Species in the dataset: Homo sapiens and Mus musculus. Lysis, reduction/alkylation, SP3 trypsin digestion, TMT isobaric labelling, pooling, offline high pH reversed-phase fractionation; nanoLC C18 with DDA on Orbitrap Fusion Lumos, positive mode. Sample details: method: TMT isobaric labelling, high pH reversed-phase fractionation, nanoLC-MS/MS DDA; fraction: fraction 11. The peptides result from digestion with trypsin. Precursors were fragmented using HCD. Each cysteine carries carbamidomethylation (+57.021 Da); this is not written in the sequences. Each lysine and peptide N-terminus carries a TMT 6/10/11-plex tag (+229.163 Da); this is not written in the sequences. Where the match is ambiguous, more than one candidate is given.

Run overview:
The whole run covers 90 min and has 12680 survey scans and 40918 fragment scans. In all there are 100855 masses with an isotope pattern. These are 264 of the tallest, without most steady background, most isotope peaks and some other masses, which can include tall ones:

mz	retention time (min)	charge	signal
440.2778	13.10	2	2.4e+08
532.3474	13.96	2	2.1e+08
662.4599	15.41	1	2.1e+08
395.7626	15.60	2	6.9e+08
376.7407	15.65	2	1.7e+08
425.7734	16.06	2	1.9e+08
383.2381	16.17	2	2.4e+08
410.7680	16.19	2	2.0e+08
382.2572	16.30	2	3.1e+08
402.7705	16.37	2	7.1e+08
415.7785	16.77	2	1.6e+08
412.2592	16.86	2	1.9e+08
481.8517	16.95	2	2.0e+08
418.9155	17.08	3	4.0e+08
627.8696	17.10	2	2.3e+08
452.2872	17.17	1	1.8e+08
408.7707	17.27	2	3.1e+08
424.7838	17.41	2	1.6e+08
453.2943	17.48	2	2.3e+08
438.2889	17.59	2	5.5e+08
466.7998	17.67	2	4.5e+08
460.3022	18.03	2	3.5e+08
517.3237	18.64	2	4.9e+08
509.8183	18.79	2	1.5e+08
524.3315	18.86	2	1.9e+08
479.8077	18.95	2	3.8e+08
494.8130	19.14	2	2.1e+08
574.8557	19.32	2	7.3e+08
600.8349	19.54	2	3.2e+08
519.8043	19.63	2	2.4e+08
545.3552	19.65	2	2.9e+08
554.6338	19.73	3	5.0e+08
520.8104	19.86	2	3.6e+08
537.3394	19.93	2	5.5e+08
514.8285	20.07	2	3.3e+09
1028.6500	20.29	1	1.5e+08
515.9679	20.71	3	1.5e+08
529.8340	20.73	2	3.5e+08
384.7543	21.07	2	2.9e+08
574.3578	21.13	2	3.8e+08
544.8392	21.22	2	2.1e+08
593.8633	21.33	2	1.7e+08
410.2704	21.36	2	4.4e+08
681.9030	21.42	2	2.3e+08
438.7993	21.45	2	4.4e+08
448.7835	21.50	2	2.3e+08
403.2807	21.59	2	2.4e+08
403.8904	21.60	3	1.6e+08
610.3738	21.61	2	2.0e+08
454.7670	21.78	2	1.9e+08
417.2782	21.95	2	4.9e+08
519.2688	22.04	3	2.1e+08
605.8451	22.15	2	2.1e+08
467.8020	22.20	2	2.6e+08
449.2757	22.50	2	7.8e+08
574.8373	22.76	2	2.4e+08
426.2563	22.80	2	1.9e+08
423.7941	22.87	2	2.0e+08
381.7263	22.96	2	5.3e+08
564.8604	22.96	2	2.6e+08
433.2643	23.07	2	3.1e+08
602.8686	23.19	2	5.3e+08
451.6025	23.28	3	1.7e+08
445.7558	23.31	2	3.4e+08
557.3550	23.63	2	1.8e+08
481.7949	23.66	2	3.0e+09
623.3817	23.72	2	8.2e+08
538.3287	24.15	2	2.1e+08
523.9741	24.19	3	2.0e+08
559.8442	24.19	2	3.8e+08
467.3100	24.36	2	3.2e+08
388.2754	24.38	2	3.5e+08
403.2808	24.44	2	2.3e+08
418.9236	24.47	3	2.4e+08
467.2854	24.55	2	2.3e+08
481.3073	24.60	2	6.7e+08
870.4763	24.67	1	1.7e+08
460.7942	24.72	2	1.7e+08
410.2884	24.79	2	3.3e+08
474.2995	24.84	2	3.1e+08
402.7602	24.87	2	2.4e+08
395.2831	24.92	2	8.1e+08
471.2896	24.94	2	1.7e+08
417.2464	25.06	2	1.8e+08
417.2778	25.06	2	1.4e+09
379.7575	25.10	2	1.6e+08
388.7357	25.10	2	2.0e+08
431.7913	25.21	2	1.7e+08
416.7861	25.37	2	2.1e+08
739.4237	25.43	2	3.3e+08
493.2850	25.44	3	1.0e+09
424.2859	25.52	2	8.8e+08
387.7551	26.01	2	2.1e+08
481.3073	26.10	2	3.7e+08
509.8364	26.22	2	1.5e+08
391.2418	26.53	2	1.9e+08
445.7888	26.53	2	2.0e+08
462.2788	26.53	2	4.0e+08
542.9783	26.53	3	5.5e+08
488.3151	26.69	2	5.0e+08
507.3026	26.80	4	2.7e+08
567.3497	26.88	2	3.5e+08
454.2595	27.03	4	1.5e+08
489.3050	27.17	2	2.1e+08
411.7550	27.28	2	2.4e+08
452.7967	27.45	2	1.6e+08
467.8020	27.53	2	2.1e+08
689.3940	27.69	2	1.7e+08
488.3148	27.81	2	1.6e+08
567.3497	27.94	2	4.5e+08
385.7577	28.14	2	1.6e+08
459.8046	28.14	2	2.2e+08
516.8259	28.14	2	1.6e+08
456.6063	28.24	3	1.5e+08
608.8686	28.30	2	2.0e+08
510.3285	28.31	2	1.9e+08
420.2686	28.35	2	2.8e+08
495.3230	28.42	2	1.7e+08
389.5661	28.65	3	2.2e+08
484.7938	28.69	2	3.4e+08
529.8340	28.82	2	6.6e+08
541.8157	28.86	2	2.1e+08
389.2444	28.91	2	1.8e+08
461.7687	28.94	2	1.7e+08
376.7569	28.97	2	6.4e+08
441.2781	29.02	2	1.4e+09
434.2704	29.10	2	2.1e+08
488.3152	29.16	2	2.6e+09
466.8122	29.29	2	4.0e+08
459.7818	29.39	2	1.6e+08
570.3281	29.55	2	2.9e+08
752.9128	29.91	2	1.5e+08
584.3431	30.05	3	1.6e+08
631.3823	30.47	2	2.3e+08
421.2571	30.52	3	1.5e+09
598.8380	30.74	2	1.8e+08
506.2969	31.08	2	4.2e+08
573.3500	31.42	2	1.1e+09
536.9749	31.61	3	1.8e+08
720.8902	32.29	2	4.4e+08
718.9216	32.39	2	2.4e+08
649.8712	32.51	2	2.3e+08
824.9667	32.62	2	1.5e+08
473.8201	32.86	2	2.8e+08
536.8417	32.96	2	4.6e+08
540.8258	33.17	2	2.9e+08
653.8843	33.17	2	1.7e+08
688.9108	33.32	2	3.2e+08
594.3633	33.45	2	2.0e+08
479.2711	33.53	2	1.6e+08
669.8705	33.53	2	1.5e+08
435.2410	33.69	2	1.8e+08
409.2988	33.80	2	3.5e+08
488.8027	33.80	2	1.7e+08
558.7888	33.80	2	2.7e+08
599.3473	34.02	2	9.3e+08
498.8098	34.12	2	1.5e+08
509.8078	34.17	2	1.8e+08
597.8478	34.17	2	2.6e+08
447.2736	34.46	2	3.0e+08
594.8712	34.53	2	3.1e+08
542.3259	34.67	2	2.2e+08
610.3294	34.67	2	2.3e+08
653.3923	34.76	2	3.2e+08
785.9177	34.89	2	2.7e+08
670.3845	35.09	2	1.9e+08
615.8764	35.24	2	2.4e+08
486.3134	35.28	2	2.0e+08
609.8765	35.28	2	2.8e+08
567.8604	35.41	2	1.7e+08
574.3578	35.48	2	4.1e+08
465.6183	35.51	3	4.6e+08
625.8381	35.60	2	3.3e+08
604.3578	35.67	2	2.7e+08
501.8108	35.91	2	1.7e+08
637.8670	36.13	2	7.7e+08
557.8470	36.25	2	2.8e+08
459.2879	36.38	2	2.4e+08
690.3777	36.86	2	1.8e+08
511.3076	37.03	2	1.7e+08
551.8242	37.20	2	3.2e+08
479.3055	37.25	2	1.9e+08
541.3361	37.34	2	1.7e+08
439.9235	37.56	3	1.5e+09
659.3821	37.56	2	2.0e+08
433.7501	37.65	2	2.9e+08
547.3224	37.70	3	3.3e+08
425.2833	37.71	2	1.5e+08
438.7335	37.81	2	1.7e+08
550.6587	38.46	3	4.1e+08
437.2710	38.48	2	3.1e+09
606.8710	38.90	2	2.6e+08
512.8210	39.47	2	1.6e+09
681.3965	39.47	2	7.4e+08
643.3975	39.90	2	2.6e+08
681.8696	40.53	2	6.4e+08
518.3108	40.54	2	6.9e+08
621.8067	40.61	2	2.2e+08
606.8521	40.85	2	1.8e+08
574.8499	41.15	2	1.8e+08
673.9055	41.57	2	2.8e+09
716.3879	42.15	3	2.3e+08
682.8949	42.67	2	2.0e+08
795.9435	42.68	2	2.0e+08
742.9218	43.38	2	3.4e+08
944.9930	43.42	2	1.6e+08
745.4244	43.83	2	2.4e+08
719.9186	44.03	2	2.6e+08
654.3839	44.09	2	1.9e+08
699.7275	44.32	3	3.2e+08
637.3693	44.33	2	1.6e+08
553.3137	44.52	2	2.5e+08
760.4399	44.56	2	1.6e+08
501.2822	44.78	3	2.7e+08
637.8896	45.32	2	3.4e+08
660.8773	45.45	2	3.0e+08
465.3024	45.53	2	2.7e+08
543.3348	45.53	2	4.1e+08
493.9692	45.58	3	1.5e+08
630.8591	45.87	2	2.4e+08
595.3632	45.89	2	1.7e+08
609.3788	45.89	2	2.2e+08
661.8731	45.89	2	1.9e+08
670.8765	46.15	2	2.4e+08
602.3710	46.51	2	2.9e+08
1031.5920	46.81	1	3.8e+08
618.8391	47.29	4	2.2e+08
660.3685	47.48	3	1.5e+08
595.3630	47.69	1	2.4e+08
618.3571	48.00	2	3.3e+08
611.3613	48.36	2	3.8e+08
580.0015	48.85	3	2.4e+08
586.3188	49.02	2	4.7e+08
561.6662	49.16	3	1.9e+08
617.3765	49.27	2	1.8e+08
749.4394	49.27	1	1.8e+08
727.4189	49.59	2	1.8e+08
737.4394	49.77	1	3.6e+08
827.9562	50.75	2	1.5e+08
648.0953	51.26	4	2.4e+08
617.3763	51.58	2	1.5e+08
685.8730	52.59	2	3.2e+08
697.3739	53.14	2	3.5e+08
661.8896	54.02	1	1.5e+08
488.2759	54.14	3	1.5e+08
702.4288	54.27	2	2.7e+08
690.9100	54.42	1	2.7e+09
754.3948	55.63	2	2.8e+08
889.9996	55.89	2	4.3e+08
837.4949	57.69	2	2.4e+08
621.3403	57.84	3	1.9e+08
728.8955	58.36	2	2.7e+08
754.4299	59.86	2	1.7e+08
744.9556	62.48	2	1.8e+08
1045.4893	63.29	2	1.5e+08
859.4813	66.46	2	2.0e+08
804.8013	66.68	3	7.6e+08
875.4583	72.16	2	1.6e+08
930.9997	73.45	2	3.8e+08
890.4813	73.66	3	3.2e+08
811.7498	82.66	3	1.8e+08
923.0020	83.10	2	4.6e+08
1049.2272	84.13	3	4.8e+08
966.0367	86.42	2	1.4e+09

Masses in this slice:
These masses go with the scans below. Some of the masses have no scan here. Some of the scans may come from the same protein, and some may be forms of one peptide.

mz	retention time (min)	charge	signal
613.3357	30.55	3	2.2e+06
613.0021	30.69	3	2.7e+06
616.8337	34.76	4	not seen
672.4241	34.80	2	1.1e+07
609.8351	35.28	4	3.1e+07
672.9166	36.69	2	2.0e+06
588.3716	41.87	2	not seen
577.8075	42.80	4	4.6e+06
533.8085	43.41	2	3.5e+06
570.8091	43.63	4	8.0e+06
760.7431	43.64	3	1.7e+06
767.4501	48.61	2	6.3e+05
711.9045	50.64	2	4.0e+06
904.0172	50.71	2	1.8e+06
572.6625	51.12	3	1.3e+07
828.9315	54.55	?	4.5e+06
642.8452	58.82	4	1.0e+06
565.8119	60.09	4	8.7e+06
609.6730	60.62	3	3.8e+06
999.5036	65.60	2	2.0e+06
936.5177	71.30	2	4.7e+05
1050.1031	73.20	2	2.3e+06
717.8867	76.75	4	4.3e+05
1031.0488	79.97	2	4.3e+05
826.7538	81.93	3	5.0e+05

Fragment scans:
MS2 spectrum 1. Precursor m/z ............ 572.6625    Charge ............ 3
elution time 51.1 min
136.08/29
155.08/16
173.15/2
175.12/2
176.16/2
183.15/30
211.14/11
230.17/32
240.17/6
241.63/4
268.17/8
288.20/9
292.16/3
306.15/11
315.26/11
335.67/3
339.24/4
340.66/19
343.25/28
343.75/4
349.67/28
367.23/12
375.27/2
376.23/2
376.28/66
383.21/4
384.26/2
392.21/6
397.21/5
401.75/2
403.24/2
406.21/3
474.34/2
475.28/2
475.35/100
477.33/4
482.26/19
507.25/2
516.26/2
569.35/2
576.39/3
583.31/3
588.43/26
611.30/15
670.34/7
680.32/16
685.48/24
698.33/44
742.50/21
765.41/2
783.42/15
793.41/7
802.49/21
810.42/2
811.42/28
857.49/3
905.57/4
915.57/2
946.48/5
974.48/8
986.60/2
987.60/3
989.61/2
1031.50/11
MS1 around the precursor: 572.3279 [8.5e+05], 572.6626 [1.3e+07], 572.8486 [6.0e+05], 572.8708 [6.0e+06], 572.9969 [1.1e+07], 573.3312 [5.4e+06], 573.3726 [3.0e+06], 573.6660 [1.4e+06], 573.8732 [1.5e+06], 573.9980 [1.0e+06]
Candidate peptides:
* HDESLYGPIVK: confident
From: Protein O-glucosyltransferase 2 (Poglut2, Q9JHP7)
Peak assignments:
475.35	y2
376.28	y1
698.33	b4
230.17	intact tag
183.15	int PI-CO
136.08	Y immonium
349.67	b4(2+)
811.42	b5
588.43	y3
685.48	y4
742.50	y5
340.66	b4-H2O(2+)
482.26	b2
680.32	b4-H2O
155.08	int GP
783.42	a5
611.30	b3
367.23	b1
306.15	b3(2+)
211.14	int PI
1031.50	b7
974.48	b6
268.17	int GPI
793.41	b5-H2O
670.34	a4
946.48	a6
397.21	b5-H2O(2+)
339.24	a1
241.63	b2(2+)
905.57	y6
406.21	b5(2+)
583.31	a3
516.26	b7(2+)
507.25	b7-H2O(2+)

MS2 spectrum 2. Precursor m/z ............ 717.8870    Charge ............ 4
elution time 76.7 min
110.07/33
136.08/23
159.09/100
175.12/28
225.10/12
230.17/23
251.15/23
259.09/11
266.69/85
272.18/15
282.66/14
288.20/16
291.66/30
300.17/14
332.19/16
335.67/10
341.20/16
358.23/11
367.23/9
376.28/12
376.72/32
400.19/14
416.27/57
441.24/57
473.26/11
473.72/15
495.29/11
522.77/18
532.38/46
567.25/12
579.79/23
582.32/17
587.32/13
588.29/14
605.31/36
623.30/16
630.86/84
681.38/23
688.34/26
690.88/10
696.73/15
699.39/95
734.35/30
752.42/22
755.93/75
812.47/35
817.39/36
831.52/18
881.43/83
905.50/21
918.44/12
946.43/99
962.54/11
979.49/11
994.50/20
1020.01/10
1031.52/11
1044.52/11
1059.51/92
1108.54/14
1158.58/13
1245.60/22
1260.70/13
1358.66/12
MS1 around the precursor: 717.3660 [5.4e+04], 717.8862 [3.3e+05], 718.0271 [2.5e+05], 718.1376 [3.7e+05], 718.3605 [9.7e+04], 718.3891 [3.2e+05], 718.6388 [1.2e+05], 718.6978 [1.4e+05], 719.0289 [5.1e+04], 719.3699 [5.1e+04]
Candidate peptides:
* QDNTEELWLLHSNIDAIDKR: confident
From: Myotubularin-related protein 9 (Mtmr9, Q9Z2D0)
Peak assignments:
159.09	W immonium
946.43	b6
699.39	y10(2+)
1059.51	b7
266.69	y2(2+)
630.86	y9(2+)
755.93	y11(2+)
416.27	y5(2+)
532.38	y2
817.39	b5
812.47	y12(2+)
110.07	H immonium
175.12	y1
688.34	b4
230.17	intact tag
251.15	int LH
1245.60	b8
905.50	y13(2+)
831.52	y5
272.18	int LW-CO
300.17	int LW
1260.70	y9
918.44	a6
225.10	int HS
1358.66	b9
473.26	b2
259.09	int EE
358.23	b1
1031.52	a7

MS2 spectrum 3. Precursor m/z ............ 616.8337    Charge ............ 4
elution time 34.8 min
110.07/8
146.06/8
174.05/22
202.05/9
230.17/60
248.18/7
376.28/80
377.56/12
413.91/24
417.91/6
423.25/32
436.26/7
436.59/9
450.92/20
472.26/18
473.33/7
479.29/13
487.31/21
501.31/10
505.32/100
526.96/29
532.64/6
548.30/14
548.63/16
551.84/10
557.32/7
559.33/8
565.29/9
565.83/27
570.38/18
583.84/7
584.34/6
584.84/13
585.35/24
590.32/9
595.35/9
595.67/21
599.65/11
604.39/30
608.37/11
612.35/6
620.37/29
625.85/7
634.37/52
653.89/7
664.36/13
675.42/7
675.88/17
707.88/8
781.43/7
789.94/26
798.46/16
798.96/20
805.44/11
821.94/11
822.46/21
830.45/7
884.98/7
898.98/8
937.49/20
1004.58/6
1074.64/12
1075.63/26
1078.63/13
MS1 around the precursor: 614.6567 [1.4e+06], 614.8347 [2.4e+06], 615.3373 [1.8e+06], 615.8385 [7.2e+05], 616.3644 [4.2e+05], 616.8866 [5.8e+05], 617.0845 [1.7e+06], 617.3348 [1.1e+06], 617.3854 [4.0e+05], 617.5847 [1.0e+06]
Candidate peptides:
* RKEEEHM(+15.99)IDW(+31.99)VEK: probable
From: ATP synthase peripheral stalk subunit b, mitochondrial (Atp5pb, Q9CQQ7)
Peak assignments:
505.32	y2
376.28	y1
230.17	intact tag
634.37	b6(2+)
423.25	b6(3+)
604.39	y3
565.83	b5(2+)
822.46	y4
487.31	y2-H2O
937.49	y5
472.26	b7(3+)
548.63	b9(3+) 13C
548.30	b9(3+)
377.56	b5(3+)
805.44	y4-NH3
821.94	b9(2+)
501.31	b4(2+)
110.07	H immonium
707.88	b7(2+)
625.85	b6-NH3(2+)
557.32	b5-NH3(2+)

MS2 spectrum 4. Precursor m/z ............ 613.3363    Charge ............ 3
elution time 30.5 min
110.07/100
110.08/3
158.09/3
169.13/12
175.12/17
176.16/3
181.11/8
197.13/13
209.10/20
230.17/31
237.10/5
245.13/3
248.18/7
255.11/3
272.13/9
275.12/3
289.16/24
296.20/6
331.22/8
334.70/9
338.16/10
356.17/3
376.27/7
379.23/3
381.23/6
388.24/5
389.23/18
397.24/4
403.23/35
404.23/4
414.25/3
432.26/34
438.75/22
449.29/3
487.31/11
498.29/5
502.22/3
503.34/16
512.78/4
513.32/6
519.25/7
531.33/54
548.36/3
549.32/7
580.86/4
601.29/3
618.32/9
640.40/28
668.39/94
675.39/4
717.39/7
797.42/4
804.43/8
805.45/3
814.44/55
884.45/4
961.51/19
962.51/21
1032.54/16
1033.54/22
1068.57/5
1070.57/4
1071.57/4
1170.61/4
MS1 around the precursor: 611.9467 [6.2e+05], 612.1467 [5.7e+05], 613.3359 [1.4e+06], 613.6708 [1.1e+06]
Candidate peptides:
* TTVHHAFPVVTENR at M+1: confident
From: H(+)/Cl(-) exchange transporter 6 (Clcn6, O35454)
Peak assignments:
110.07	H immonium
668.39	b4
814.44	y7
531.33	b3
403.23	b5(2+)
432.26	b2
230.17	intact tag
640.40	a4
289.16	y2
1033.54	y9 13C
438.75	b6(2+)
962.51	y8 13C
209.10	int HA
961.51	y8
175.12	y1
1032.54	y9
503.34	a3
197.13	int PV
169.13	int PV-CO
334.70	b4(2+)
272.13	y2-NH3
618.32	y5
181.11	int HA-CO
331.22	b1
717.39	y6
519.25	y4
513.32	b3-H2O
296.20	int PVV
797.42	y7-NH3
397.24	int PVVT
158.09	y1-NH3
502.22	y4-NH3
414.25	b2-H2O
805.45	b5
245.13	int FP
356.17	int HAF
601.29	y5-NH3
275.12	int HH

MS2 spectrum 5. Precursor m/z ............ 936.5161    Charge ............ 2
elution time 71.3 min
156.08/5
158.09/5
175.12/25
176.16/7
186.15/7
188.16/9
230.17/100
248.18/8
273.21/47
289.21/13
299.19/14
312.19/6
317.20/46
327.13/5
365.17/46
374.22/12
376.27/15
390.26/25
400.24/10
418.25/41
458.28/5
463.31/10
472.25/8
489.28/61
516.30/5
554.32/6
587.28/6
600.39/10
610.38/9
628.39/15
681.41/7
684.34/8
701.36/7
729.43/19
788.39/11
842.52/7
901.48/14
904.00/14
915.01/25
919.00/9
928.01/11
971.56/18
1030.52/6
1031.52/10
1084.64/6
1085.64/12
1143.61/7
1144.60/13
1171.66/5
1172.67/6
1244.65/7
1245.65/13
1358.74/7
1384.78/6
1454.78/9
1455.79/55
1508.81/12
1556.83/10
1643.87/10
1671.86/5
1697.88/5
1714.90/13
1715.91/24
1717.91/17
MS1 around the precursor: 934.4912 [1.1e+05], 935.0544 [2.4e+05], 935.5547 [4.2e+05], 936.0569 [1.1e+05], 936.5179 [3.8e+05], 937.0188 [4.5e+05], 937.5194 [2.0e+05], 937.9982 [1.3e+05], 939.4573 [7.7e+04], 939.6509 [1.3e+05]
Candidate peptides:
* STPLTLEISPDNSLR: confident
From: E3 ubiquitin-protein ligase PDZRN3 (Pdzrn3, Q69ZS0)
Peak assignments:
230.17	intact tag
489.28	y4
317.20	b1
418.25	b2
390.26	a2
175.12	y1
729.43	b5
971.56	b7
628.39	b4
901.48	y8
289.21	a1
928.01	precursor-NH3(2+)
788.39	y7
400.24	b2-H2O
600.39	a4
610.38	b4-H2O
1454.78	y13
472.25	y4-NH3
684.34	y6-NH3
1244.65	y11
701.36	y6
842.52	b6
1143.61	y10
554.32	int PLTLE
1030.52	y9
312.19	int TPL
1084.64	b8
587.28	y5-NH3
1172.67	b9 13C
327.13	int PDN
158.09	y1-NH3
1171.66	b9

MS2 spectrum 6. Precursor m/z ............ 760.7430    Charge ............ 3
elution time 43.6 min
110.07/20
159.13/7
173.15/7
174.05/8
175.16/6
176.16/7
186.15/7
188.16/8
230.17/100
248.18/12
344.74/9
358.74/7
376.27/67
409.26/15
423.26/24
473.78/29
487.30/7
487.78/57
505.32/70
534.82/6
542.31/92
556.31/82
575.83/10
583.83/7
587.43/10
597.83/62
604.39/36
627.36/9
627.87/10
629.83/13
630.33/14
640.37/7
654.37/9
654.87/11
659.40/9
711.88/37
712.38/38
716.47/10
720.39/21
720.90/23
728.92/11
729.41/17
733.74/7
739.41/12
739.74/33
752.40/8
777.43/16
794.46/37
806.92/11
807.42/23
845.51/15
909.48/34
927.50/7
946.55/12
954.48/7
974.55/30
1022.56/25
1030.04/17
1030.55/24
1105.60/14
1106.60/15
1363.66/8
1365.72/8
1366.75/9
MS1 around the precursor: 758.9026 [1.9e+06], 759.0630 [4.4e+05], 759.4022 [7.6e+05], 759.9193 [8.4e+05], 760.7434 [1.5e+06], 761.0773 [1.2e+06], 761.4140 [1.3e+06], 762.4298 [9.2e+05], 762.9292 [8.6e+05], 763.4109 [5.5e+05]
Compared with scan 3, this peptide measures about 184.10 Da lighter. Shared peaks include scan 3's y1, y2 and y3.
Candidate peptides:
* KEEEHM(+15.99)IDW(+3.99)VEK: probable
From: ATP synthase peripheral stalk subunit b, mitochondrial (Atp5pb, Q9CQQ7)
Peak assignments:
230.17	intact tag
556.31	b5(2+)
505.32	y2
376.27	y1
487.78	b4(2+)
794.46	y4
604.39	y3
909.48	y5
974.55	b4
423.26	b3(2+)
110.07	H immonium
777.43	y4-NH3
845.51	b3
1106.60	y7-CH4SO 13C
630.33	b6(2+) 13C
1105.60	y7-CH4SO
629.83	b6(2+)
946.55	a4
739.41	precursor-CH4SO(3+)
716.47	b2
587.43	b1
358.74	b2(2+)
487.30	y2-H2O

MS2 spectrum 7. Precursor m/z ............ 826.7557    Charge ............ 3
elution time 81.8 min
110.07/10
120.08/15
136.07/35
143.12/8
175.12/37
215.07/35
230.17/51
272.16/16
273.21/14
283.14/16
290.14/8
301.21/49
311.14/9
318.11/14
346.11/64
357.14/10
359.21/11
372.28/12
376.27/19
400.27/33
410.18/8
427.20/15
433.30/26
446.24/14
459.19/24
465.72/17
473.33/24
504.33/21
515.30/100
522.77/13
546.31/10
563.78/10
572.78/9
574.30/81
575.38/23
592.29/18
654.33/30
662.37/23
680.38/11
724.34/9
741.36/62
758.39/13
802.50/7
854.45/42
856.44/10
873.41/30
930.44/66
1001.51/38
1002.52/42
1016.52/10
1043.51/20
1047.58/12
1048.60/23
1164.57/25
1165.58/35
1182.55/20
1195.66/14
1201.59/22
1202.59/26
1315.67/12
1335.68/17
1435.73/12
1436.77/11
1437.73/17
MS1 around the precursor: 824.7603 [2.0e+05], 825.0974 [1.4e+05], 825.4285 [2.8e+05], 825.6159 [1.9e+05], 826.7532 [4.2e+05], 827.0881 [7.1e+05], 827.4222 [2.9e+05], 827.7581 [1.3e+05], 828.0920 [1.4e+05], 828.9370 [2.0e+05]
Candidate peptides:
* ESQPSDGITGLYFLSGAVHDR: confident
From: WD repeat-containing protein 43 (Wdr43, Q6ZQL4)
Peak assignments:
574.30	b3
930.44	b7
741.36	y7
230.17	intact tag
854.45	y8
1002.52	y9 13C
1001.51	y9
175.12	y1
136.07	Y immonium
1165.58	y10 13C
654.33	y6
873.41	b6
1202.59	b10 13C
1164.57	y10
1201.59	b10
1043.51	b8
272.16	int GIT
120.08	F immonium
427.20	y3
446.24	b2
758.39	b5
1435.73	y13
359.21	b1
546.31	a3
357.14	int PSDG
110.07	H immonium
724.34	y7-NH3
290.14	y2
410.18	y3-NH3

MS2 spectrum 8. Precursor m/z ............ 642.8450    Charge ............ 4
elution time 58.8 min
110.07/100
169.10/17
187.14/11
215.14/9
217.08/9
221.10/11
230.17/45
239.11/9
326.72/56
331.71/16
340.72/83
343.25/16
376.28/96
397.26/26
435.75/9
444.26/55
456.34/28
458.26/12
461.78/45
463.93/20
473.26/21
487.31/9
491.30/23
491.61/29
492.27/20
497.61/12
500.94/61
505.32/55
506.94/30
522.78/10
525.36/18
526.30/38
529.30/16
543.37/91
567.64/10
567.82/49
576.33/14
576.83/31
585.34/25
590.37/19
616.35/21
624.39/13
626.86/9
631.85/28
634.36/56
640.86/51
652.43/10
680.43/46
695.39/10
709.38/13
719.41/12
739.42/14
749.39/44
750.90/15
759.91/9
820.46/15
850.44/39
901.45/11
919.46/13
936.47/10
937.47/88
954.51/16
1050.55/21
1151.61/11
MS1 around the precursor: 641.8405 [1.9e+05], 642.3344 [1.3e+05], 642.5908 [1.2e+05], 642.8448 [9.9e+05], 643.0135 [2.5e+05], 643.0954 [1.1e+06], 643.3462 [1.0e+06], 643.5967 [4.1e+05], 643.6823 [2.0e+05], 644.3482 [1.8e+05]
Candidate peptides:
* LLSHLEETQHTISTDEEK: confident
From: Rho guanine nucleotide exchange factor 1 (Arhgef1, Q61210)
Peak assignments:
110.07	H immonium
376.28	y1
543.37	b3
937.47	y6
340.72	b4(2+)
634.36	y3
505.32	y2
640.86	b9(2+)
567.82	b8-H2O(2+)
680.43	b4
230.17	intact tag
461.78	b6(2+)
749.39	y4
850.44	y5
526.30	b7(2+)
576.83	b8(2+)
506.94	b11(3+)
456.34	b2
631.85	b9-H2O(2+)
397.26	b5(2+)
473.26	b10(3+)
616.35	y3-H2O
1050.55	y7
525.36	b3-H2O
331.71	b4-H2O(2+)
343.25	b1
750.90	b11-H2O(2+)
709.38	b10(2+)
919.46	y6-H2O
1151.61	y8
221.10	int HT-H2O
187.14	int TI-CO
652.43	a4
759.91	b11(2+)
239.11	int HT
487.31	y2-H2O
217.08	int TD
215.14	int TI

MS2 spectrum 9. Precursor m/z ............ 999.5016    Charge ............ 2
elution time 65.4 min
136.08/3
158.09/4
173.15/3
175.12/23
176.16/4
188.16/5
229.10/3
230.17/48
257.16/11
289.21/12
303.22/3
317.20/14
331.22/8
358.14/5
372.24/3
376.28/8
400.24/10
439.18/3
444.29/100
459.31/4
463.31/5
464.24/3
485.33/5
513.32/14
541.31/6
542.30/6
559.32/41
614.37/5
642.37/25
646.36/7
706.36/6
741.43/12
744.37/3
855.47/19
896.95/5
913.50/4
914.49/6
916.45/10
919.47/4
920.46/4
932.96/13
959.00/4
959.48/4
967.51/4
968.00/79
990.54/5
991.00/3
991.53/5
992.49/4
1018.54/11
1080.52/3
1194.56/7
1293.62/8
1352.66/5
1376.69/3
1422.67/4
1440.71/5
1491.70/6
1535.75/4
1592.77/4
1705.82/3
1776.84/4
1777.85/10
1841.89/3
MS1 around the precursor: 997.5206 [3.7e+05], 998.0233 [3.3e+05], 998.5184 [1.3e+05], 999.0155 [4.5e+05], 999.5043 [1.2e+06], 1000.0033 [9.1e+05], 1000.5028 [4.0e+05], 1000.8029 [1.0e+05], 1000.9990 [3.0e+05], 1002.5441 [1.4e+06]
Candidate peptides:
* SM(+15.99)LEVNYPMEN(+0.98)GIVR: confident
From: Actin-related protein 2 (Actr2, P61161)
Peak assignments:
444.29	y4
230.17	intact tag
559.32	y5
642.37	b4-CH4SO
175.12	y1
855.47	b6-CH4SO
317.20	b1
513.32	b3-CH4SO
289.21	a1
741.43	b5-CH4SO
1018.54	b7-CH4SO
257.16	y2-NH3
400.24	b2-CH4SO
916.45	y8
706.36	b4
358.14	int PME
919.47	b6
158.09	y1-NH3
464.24	b2
136.08	Y immonium

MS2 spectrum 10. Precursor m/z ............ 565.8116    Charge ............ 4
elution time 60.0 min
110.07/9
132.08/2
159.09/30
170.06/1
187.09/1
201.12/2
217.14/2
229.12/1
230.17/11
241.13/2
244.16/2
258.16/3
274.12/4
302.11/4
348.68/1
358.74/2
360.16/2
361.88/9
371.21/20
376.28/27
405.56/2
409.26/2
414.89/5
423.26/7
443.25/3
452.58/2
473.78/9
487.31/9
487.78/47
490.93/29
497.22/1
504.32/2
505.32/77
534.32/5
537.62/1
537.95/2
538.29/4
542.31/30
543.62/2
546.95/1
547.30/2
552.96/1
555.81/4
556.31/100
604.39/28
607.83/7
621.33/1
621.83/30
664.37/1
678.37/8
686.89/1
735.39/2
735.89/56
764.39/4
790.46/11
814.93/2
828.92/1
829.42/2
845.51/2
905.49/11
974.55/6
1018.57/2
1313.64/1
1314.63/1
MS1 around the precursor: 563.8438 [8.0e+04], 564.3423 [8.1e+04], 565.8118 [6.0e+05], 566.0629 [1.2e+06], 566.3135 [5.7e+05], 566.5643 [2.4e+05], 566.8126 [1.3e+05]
Relative to scan 6, the neutral mass is about 19.99 Da lighter. The peaks in common include scan 6's b3, b3(2+), b4, b4(2+), b5(2+), y1, y2 and y3.
Candidate peptides:
* KEEEHMIDWVEK: confident
From: ATP synthase peripheral stalk subunit b, mitochondrial (Atp5pb, Q9CQQ7)
Peak assignments:
556.31	b5(2+)
505.32	y2
735.89	b8(2+)
487.78	b4(2+)
621.83	b6(2+)
159.09	W immonium
490.93	b8(3+)
604.39	y3
376.28	y1
371.21	b5(3+)
790.46	y4
230.17	intact tag
905.49	y5
487.31	y2-H2O
110.07	H immonium
678.37	b7(2+)
423.26	b3(2+)
974.55	b4
414.89	b6(3+)
274.12	int DW-CO
302.11	int DW
244.16	y2-H2O(2+)
1018.57	y6
358.74	b2(2+)
360.16	int MID
452.58	b7(3+)
201.12	int ID-CO
845.51	b3
829.42	b9(2+) 13C
229.12	int ID
552.96	b9(3+)
497.22	int HMID
828.92	b9(2+)

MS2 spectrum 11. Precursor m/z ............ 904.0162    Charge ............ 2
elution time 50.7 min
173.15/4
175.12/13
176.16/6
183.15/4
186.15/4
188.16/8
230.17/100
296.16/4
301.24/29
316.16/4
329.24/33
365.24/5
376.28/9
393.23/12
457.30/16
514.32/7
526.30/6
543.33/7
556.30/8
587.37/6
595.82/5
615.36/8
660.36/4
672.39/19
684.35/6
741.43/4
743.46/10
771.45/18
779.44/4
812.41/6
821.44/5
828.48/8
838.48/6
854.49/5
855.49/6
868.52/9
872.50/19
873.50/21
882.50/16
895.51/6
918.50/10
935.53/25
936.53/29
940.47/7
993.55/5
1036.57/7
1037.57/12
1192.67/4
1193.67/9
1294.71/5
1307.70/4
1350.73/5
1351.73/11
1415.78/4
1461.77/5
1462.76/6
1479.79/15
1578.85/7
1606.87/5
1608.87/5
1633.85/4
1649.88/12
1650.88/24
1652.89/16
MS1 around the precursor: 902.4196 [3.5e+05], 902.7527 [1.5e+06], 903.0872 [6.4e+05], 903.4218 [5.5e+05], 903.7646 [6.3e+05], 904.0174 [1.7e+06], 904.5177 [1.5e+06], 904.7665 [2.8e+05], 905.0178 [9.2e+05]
Candidate peptides:
* VQGTGVTPPPTPLGTR: confident
From: Pyridoxal-dependent decarboxylase domain-containing protein 1 (Pdxdc1, Q99K01)
Peak assignments:
230.17	intact tag
329.24	b1
301.24	a1
936.53	y9 13C
935.53	y9
873.50	b7 13C
672.39	b5
872.50	b7
771.45	b6
457.30	b2
175.12	y1
918.50	y9-NH3
743.46	a6
615.36	b4
543.33	y5
1036.57	y10
514.32	b3
838.48	y8
895.51	precursor-NH3(2+)
587.37	a4
526.30	y5-NH3
854.49	b7-H2O
1461.77	y15-NH3
1350.73	y14
821.44	y8-NH3
296.16	int TPP
316.16	y3-NH3
741.43	y7
1192.67	y12

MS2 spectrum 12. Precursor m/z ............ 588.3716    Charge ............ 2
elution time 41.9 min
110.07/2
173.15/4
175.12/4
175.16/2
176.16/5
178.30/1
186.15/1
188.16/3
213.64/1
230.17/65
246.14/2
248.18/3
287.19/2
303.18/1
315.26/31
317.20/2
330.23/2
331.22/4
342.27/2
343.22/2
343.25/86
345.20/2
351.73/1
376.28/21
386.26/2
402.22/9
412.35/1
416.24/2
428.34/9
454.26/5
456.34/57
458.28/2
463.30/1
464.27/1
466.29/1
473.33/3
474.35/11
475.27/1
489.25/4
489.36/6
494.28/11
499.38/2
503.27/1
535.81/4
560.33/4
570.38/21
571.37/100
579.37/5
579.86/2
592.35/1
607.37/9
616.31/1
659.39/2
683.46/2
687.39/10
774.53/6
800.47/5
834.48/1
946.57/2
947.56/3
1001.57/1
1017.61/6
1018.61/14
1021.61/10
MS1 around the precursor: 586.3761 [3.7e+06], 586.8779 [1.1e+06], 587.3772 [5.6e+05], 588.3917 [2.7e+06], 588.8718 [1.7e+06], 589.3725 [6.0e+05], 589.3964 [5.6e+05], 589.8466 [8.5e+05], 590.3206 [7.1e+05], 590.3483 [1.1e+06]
Candidate peptides:
* GDSVVLK: probable
From: Protein O-glucosyltransferase 2 (Poglut2, Q9JHP7) (or a close relative)
Peak assignments:
230.17	intact tag
376.28	y1
687.39	b5
402.22	b2
774.53	y5
489.36	y2
579.37	precursor-H2O(2+)
800.47	b6
489.25	b3
579.86	precursor-NH3(2+)
659.39	a5
287.19	b1

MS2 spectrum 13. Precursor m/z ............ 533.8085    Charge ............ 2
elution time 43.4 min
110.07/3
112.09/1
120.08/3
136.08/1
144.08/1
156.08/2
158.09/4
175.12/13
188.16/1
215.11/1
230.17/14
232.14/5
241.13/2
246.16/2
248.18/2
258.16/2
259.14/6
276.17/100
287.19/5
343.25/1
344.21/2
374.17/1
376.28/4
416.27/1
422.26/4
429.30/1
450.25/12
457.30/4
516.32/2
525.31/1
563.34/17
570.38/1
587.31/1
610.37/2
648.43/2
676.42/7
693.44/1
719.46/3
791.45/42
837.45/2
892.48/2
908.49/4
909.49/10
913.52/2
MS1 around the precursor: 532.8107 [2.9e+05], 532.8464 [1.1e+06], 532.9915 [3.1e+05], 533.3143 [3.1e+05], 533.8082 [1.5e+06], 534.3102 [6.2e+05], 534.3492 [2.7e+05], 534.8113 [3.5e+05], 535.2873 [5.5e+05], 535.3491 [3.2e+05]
Candidate peptides:
* GYIIDTR: possible
* GYLIDTR: possible
From: Myotubularin-related protein 9 (Mtmr9, Q9Z2D0)
Peak assignments (first sequence):
276.17	y2
791.45	b5
563.34	b3
230.17	intact tag
175.12	y1
450.25	b2
676.42	b4
259.14	y2-NH3
287.19	b1
422.26	a2
158.09	y1-NH3
258.16	y2-H2O
648.43	a4
112.09	R-NH3 immonium
136.08	Y immonium
374.17	y3-NH3

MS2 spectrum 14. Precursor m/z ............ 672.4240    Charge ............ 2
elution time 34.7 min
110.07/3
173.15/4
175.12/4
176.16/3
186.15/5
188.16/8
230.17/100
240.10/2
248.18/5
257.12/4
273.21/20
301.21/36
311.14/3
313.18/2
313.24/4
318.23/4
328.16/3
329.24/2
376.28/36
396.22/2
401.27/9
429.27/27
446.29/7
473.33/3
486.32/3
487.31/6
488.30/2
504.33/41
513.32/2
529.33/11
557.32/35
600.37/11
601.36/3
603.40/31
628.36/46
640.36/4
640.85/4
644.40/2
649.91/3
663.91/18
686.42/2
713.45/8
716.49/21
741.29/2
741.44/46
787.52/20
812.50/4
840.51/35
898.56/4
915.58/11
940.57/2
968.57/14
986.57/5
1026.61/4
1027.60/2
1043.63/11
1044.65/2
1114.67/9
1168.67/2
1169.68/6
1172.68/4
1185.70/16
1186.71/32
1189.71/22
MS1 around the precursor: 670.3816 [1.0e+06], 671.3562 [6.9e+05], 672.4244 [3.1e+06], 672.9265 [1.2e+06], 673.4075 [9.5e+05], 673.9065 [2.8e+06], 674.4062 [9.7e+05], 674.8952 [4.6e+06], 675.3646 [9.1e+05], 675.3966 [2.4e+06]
Candidate peptides:
* AQQALVQK: confident
From: ATP synthase peripheral stalk subunit b, mitochondrial (Atp5pb, Q9CQQ7)
Peak assignments:
230.17	intact tag
741.44	b5
628.36	b4
504.33	y2
376.28	y1
301.21	b1
557.32	b3
840.51	b6
603.40	y3
429.27	b2
716.49	y4
273.21	a1
787.52	y5
663.91	precursor-NH3(2+)
968.57	b7
1043.63	y7
529.33	a3
600.37	a4
915.58	y6
401.27	a2
713.45	a5
487.31	y2-NH3
1026.61	y7-NH3
898.56	y6-NH3
257.12	int QQ
328.16	int QQA
486.32	y2-H2O
313.18	int QAL

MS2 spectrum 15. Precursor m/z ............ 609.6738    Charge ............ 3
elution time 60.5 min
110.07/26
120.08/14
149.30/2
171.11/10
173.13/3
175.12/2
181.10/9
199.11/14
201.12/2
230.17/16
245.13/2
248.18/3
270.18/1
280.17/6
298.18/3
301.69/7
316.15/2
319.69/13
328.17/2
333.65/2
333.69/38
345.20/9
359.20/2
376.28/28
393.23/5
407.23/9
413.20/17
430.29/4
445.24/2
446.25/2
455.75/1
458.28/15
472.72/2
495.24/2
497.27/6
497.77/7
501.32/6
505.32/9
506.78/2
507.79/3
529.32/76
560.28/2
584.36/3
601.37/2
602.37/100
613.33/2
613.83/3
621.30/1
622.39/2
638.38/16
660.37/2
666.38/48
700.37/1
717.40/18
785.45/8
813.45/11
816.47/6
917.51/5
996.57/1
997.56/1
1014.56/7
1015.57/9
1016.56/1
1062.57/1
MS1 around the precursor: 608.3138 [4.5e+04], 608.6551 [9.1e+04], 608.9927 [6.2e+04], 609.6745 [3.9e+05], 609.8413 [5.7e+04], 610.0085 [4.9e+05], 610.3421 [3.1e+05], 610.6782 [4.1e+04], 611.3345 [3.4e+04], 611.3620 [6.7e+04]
Candidate peptides:
* DLAHFPTVDPEK: confident
From: Protein O-glucosyltransferase 2 (Poglut2, Q9JHP7)
Peak assignments:
602.37	y3
529.32	b3
666.38	b4
333.69	b4(2+)
376.28	y1
110.07	H immonium
717.40	y4
413.20	int PTVD
638.38	a4
230.17	intact tag
458.28	b2
199.11	int PT
120.08	F immonium
813.45	b5
171.11	int PT-CO
181.10	int PT-H2O
345.20	b1
505.32	y2
407.23	b5(2+)
1015.57	y7 13C
785.45	a5
1014.56	y7
301.69	y3(2+)
497.77	b7-H2O(2+) 13C
816.47	y5
501.32	a3
497.27	b7-H2O(2+)
280.17	int PTV-H2O
917.51	y6
430.29	a2
507.79	y7(2+)
173.13	int TV-CO
298.18	int PTV
584.36	y3-H2O
316.15	int TVD
359.20	y4(2+)
201.12	int TV
613.33	b9(2+)
245.13	int FP
445.24	int FPTV
700.37	y4-NH3
455.75	b6(2+)

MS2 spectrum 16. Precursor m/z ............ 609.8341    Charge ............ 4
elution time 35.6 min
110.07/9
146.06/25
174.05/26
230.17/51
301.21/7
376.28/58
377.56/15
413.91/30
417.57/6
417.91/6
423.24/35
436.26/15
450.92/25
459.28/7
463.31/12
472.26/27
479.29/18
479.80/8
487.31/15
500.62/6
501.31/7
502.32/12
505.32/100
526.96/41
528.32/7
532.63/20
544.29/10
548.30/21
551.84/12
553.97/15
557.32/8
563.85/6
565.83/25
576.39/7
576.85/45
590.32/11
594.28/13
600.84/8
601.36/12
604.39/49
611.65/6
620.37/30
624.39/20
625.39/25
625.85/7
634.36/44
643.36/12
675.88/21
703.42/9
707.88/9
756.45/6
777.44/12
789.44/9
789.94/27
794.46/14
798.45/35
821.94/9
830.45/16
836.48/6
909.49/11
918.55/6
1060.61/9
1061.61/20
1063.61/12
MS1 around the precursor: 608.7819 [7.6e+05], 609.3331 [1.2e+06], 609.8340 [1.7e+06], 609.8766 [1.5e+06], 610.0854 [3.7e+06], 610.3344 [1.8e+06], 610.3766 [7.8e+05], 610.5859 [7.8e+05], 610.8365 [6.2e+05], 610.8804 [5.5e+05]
Compared with scan 6, this peptide measures about 156.10 Da heavier. Shared peaks include scan 6's y1, y2, y3, y4 and y5. Moved by the same mass, divided by the ion's charge: scan 6's b3(2+) to 501.31 (b4(2+) here), b4(2+) to 565.83 (b5(2+) here), b5(2+) to 634.36 (b6(2+) here), b6(2+) to 707.88 (b7(2+) here).
Candidate peptides:
* RKEEEHM(+15.99)IDW(+3.99)VEK: probable
From: ATP synthase peripheral stalk subunit b, mitochondrial (Atp5pb, Q9CQQ7)
Peak assignments:
505.32	y2
376.28	y1
230.17	intact tag
604.39	y3
634.36	b6(2+)
423.24	b6(3+)
472.26	b7(3+)
565.83	b5(2+)
548.30	b9(3+)
377.56	b5(3+)
487.31	y2-H2O
794.46	y4
909.49	y5
707.88	b7(2+)
110.07	H immonium
821.94	b9(2+)
557.32	b5-NH3(2+)
501.31	b4(2+)
625.85	b6-NH3(2+)
611.65	b10(3+)

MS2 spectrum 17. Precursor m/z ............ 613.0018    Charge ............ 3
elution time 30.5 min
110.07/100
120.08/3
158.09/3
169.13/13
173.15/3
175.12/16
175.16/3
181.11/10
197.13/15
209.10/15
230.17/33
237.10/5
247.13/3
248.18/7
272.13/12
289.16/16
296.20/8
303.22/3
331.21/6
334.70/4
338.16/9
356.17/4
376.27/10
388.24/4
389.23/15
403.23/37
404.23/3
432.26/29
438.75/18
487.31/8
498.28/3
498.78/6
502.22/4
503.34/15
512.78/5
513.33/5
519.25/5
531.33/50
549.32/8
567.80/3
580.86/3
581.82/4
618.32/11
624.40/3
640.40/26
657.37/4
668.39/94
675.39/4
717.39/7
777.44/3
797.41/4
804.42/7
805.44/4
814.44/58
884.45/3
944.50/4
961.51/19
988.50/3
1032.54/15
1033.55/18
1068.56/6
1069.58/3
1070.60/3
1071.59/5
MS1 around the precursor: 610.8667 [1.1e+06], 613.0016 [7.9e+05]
Candidate peptides:
* TTVHHAFPVVTENR: confident
From: H(+)/Cl(-) exchange transporter 6 (Clcn6, O35454)
Peak assignments:
110.07	H immonium
668.39	b4
814.44	y7
531.33	b3
403.23	b5(2+)
230.17	intact tag
432.26	b2
640.40	a4
961.51	y8
1033.55	y9 13C
438.75	b6(2+)
289.16	y2
175.12	y1
209.10	int HA
197.13	int PV
1032.54	y9
503.34	a3
169.13	int PV-CO
272.13	y2-NH3
618.32	y5
181.11	int HA-CO
296.20	int PVV
717.39	y6
331.21	b1
513.33	b3-H2O
519.25	y4
502.22	y4-NH3
797.41	y7-NH3
805.44	b5
334.70	b4(2+)
356.17	int HAF
303.22	a1
158.09	y1-NH3
120.08	F immonium

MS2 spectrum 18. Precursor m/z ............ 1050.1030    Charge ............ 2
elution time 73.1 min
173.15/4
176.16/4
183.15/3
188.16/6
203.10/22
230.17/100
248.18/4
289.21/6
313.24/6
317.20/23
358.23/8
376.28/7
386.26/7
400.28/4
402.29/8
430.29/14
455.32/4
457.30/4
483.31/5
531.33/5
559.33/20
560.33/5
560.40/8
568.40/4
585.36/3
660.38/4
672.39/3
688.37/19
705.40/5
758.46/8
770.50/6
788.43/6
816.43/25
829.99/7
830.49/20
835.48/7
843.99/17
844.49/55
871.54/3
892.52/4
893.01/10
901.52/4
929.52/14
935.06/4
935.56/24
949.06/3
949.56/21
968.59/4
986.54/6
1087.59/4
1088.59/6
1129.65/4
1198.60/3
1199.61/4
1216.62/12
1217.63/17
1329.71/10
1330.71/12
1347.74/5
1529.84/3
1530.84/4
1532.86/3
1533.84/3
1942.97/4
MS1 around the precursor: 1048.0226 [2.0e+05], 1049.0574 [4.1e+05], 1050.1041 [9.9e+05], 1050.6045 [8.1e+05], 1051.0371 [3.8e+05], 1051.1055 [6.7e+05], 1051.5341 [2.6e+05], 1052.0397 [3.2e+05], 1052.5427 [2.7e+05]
Candidate peptides:
* SIEEQLGTEIKPIPS: confident
From: Probable ATP-dependent RNA helicase DDX6 (Ddx6, P54823)
Peak assignments:
230.17	intact tag
816.43	b5
317.20	b1
203.10	y2
559.33	b3
688.37	b4
843.99	b11(2+)
1217.63	b9 13C
430.29	b2
929.52	b6
1216.62	b9
1330.71	b10 13C
1329.71	b10
402.29	a2
835.48	b11-NH3(2+)
770.50	y5
289.21	a1
788.43	a5
986.54	b7
531.33	a3
568.40	int IKP
660.38	a4
901.52	a6
892.52	b12(2+)
1087.59	b8
949.06	b13(2+)

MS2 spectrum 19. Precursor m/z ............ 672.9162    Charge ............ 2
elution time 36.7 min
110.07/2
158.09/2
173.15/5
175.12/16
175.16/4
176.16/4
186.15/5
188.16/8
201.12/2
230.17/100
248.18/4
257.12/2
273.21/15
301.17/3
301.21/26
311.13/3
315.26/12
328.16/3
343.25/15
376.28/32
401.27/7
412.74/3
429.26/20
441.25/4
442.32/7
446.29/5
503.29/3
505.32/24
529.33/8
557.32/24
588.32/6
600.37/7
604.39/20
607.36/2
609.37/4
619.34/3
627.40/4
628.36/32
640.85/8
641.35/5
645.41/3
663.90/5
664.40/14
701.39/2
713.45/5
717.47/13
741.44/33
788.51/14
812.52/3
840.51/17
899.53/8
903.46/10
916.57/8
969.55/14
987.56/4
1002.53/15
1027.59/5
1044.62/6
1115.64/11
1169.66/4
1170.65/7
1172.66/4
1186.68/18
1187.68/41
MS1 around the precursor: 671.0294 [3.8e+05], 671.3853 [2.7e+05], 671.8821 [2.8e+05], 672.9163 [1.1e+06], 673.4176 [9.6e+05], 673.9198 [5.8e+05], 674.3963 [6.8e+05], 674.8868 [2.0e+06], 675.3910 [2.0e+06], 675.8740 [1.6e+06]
Compared with scan 14, the neutral mass is about 0.98 Da heavier. Recurring here: that scan's b1, b2, b3, b4, b5, b6 and y1. Shifted by that mass: that scan's b7 to 969.55, y2 to 505.32, y3 to 604.39, y4 to 717.47, y5 to 788.51.
Candidate peptides:
* AQQALVQ(+0.98)K: confident
From: ATP synthase peripheral stalk subunit b, mitochondrial (Atp5pb, Q9CQQ7)
Peak assignments:
230.17	intact tag
741.44	b5
628.36	b4
376.28	y1
301.21	b1
505.32	y2
557.32	b3
604.39	y3
429.26	b2
840.51	b6
273.21	a1
788.51	y5
969.55	b7
664.40	precursor-NH3(2+)
717.47	y4
916.57	y6
529.33	a3
401.27	a2
600.37	a4
1044.62	y7
713.45	a5
1027.59	y7-NH3
328.16	int QQA
812.52	a6
257.12	int QQ

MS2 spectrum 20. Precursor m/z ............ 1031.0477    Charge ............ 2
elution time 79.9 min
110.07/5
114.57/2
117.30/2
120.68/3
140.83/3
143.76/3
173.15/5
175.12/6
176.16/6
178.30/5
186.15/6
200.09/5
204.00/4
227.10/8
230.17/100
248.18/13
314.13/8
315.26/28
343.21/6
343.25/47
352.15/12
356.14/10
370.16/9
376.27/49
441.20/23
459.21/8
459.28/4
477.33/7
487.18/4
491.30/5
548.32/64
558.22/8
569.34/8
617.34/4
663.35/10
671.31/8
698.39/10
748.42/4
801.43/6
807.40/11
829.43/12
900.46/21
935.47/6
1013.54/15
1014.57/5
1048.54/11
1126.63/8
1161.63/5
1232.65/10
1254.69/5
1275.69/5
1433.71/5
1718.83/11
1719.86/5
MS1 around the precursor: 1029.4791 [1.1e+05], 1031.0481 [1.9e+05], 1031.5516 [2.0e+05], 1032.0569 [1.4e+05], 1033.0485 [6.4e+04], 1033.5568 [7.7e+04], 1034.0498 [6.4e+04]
Candidate peptides:
* LPEEMALLQGSN(+0.98)GDK: confident
From: Cell surface glycoprotein MUC18 (Mcam, Q8R2Y2)
Peak assignments:
230.17	intact tag
548.32	y3
376.27	y1
343.25	b1
315.26	a1
900.46	b6
1013.54	b7
829.43	b5
1718.83	y14
1048.54	y8
807.40	y6
698.39	b4
663.35	y4
1232.65	y10
356.14	int PEE
1126.63	b8
569.34	b3
558.22	int PEEMA
227.10	int PE
935.47	y7
1161.63	y9
1254.69	b9
491.30	y2
487.18	int PEEM

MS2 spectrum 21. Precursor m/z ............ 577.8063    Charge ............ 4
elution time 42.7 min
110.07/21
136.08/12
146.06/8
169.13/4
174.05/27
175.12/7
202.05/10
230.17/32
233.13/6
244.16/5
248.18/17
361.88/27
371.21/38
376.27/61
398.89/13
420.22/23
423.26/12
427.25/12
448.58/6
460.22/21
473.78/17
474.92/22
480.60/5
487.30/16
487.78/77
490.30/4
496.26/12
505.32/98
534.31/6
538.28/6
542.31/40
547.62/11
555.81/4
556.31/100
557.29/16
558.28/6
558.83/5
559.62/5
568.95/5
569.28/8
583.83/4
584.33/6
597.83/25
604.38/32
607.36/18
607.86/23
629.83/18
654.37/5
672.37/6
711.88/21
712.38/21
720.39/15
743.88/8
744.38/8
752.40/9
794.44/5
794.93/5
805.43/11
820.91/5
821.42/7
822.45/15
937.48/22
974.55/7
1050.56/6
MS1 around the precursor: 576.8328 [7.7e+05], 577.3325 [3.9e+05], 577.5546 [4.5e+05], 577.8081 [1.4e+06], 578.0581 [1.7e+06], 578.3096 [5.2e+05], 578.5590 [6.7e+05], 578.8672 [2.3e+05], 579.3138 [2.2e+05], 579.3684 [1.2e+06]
Compared with scan 3, this peptide measures about 156.11 Da lighter. Shared peaks include that scan's y1, y2, y3, y4 and y5. Shifted by that mass, divided by the ion's charge: scan 3's b4(2+) to 423.26 (b3(2+) here), b5(2+) to 487.78 (b4(2+) here), b6(2+) to 556.31 (b5(2+) here), b6(3+) to 371.21 (b5(3+) here), b7(2+) to 629.83 (b6(2+) here).
Candidate peptides:
* KEEEHM(+15.99)IDW(+31.99)VEK: probable
From: ATP synthase peripheral stalk subunit b, mitochondrial (Atp5pb, Q9CQQ7)
Peak assignments:
556.31	b5(2+)
505.32	y2
487.78	b4(2+)
376.27	y1
371.21	b5(3+)
230.17	intact tag
604.38	y3
420.22	b6(3+)
937.48	y5
110.07	H immonium
629.83	b6(2+)
487.30	y2-H2O
822.45	y4
423.26	b3(2+)
496.26	b8(3+)
805.43	y4-NH3
744.38	b8(2+) 13C
569.28	b9(3+) 13C
743.88	b8(2+)
974.55	b4
1050.56	y6
568.95	b9(3+)
244.16	y2-H2O(2+)

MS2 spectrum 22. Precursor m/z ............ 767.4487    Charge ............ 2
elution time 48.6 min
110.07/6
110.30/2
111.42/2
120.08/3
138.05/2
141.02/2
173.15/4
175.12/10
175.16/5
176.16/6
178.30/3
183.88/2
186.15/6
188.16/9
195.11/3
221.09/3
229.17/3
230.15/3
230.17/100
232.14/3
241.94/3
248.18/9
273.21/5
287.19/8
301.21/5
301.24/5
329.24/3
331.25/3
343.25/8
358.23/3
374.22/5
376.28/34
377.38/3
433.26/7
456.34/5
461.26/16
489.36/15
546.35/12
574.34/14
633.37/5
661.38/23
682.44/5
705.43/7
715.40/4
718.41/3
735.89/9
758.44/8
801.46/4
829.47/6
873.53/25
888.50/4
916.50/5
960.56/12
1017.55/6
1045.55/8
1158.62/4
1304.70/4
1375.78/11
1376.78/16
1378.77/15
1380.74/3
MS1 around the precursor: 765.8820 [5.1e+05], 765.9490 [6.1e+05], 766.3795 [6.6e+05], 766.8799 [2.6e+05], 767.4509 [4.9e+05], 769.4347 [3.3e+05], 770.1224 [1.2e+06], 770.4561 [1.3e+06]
Candidate peptides:
* GSSLSPASELK: confident
From: Isoform 2 of Scm-like with four MBT domains protein 2 (Sfmbt2, Q5DTW2-2) (or a close relative)
Peak assignments:
230.17	intact tag
376.28	y1
873.53	y6
661.38	b5
461.26	b3
489.36	y2
574.34	b4
960.56	y7
546.35	a4
287.19	b1
758.44	precursor-H2O(2+)
1045.55	b9
705.43	y4
433.26	a3
1017.55	a9
829.47	b7
916.50	b8
374.22	b2
888.50	a8
1158.62	b10

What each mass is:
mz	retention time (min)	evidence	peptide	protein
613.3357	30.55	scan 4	TTVHHAFPVVTENR at M+1	Clcn6
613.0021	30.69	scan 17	TTVHHAFPVVTENR	Clcn6
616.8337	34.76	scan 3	RKEEEHM(+15.99)IDW(+31.99)VEK	Atp5pb
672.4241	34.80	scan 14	AQQALVQK	Atp5pb
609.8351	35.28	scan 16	RKEEEHM(+15.99)IDW(+3.99)VEK	Atp5pb
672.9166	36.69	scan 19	AQQALVQ(+0.98)K	Atp5pb
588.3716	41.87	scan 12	GDSVVLK	Poglut2 (or a close relative)
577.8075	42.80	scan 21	KEEEHM(+15.99)IDW(+31.99)VEK	Atp5pb
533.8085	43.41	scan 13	GYIIDTR (I or L uncertain)	Mtmr9
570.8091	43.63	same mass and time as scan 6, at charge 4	KEEEHM(+15.99)IDW(+3.99)VEK	Atp5pb
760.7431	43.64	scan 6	KEEEHM(+15.99)IDW(+3.99)VEK	Atp5pb
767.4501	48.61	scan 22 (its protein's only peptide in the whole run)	GSSLSPASELK	Sfmbt2 (or a close relative) (rests on one peptide)
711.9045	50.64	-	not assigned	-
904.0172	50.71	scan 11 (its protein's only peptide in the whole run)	VQGTGVTPPPTPLGTR	Pdxdc1 (rests on one peptide)
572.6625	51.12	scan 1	HDESLYGPIVK	Poglut2
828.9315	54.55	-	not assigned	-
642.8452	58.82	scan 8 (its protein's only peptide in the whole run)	LLSHLEETQHTISTDEEK	Arhgef1 (rests on one peptide)
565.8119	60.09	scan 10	KEEEHMIDWVEK	Atp5pb
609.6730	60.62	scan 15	DLAHFPTVDPEK	Poglut2
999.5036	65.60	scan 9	SM(+15.99)LEVNYPMEN(+0.98)GIVR	Actr2
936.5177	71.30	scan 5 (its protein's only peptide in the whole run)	STPLTLEISPDNSLR	Pdzrn3 (rests on one peptide)
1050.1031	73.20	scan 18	SIEEQLGTEIKPIPS	Ddx6
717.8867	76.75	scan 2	QDNTEELWLLHSNIDAIDKR	Mtmr9
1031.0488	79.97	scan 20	LPEEMALLQGSN(+0.98)GDK	Mcam
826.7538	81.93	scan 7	ESQPSDGITGLYFLSGAVHDR	Wdr43

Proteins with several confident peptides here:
- Scans 1, 12 and 15: 3 peptides of Protein O-glucosyltransferase 2 (Poglut2, Q9JHP7). These scans cover residues 163-174, 342-352 and 383-389 of its 502 residues. 1 of the peptides could also come from a close relative.
- Scans 2 and 13: 2 peptides of Myotubularin-related protein 9 (Mtmr9, Q9Z2D0). These scans cover residues 42-61 and 231-237 of its 545 residues.
- Scans 3, 6, 10, 14, 16, 19 and 21: 3 peptides of ATP synthase peripheral stalk subunit b, mitochondrial (Atp5pb, Q9CQQ7). These scans cover residues 155-162 and 209-221 of its 256 residues.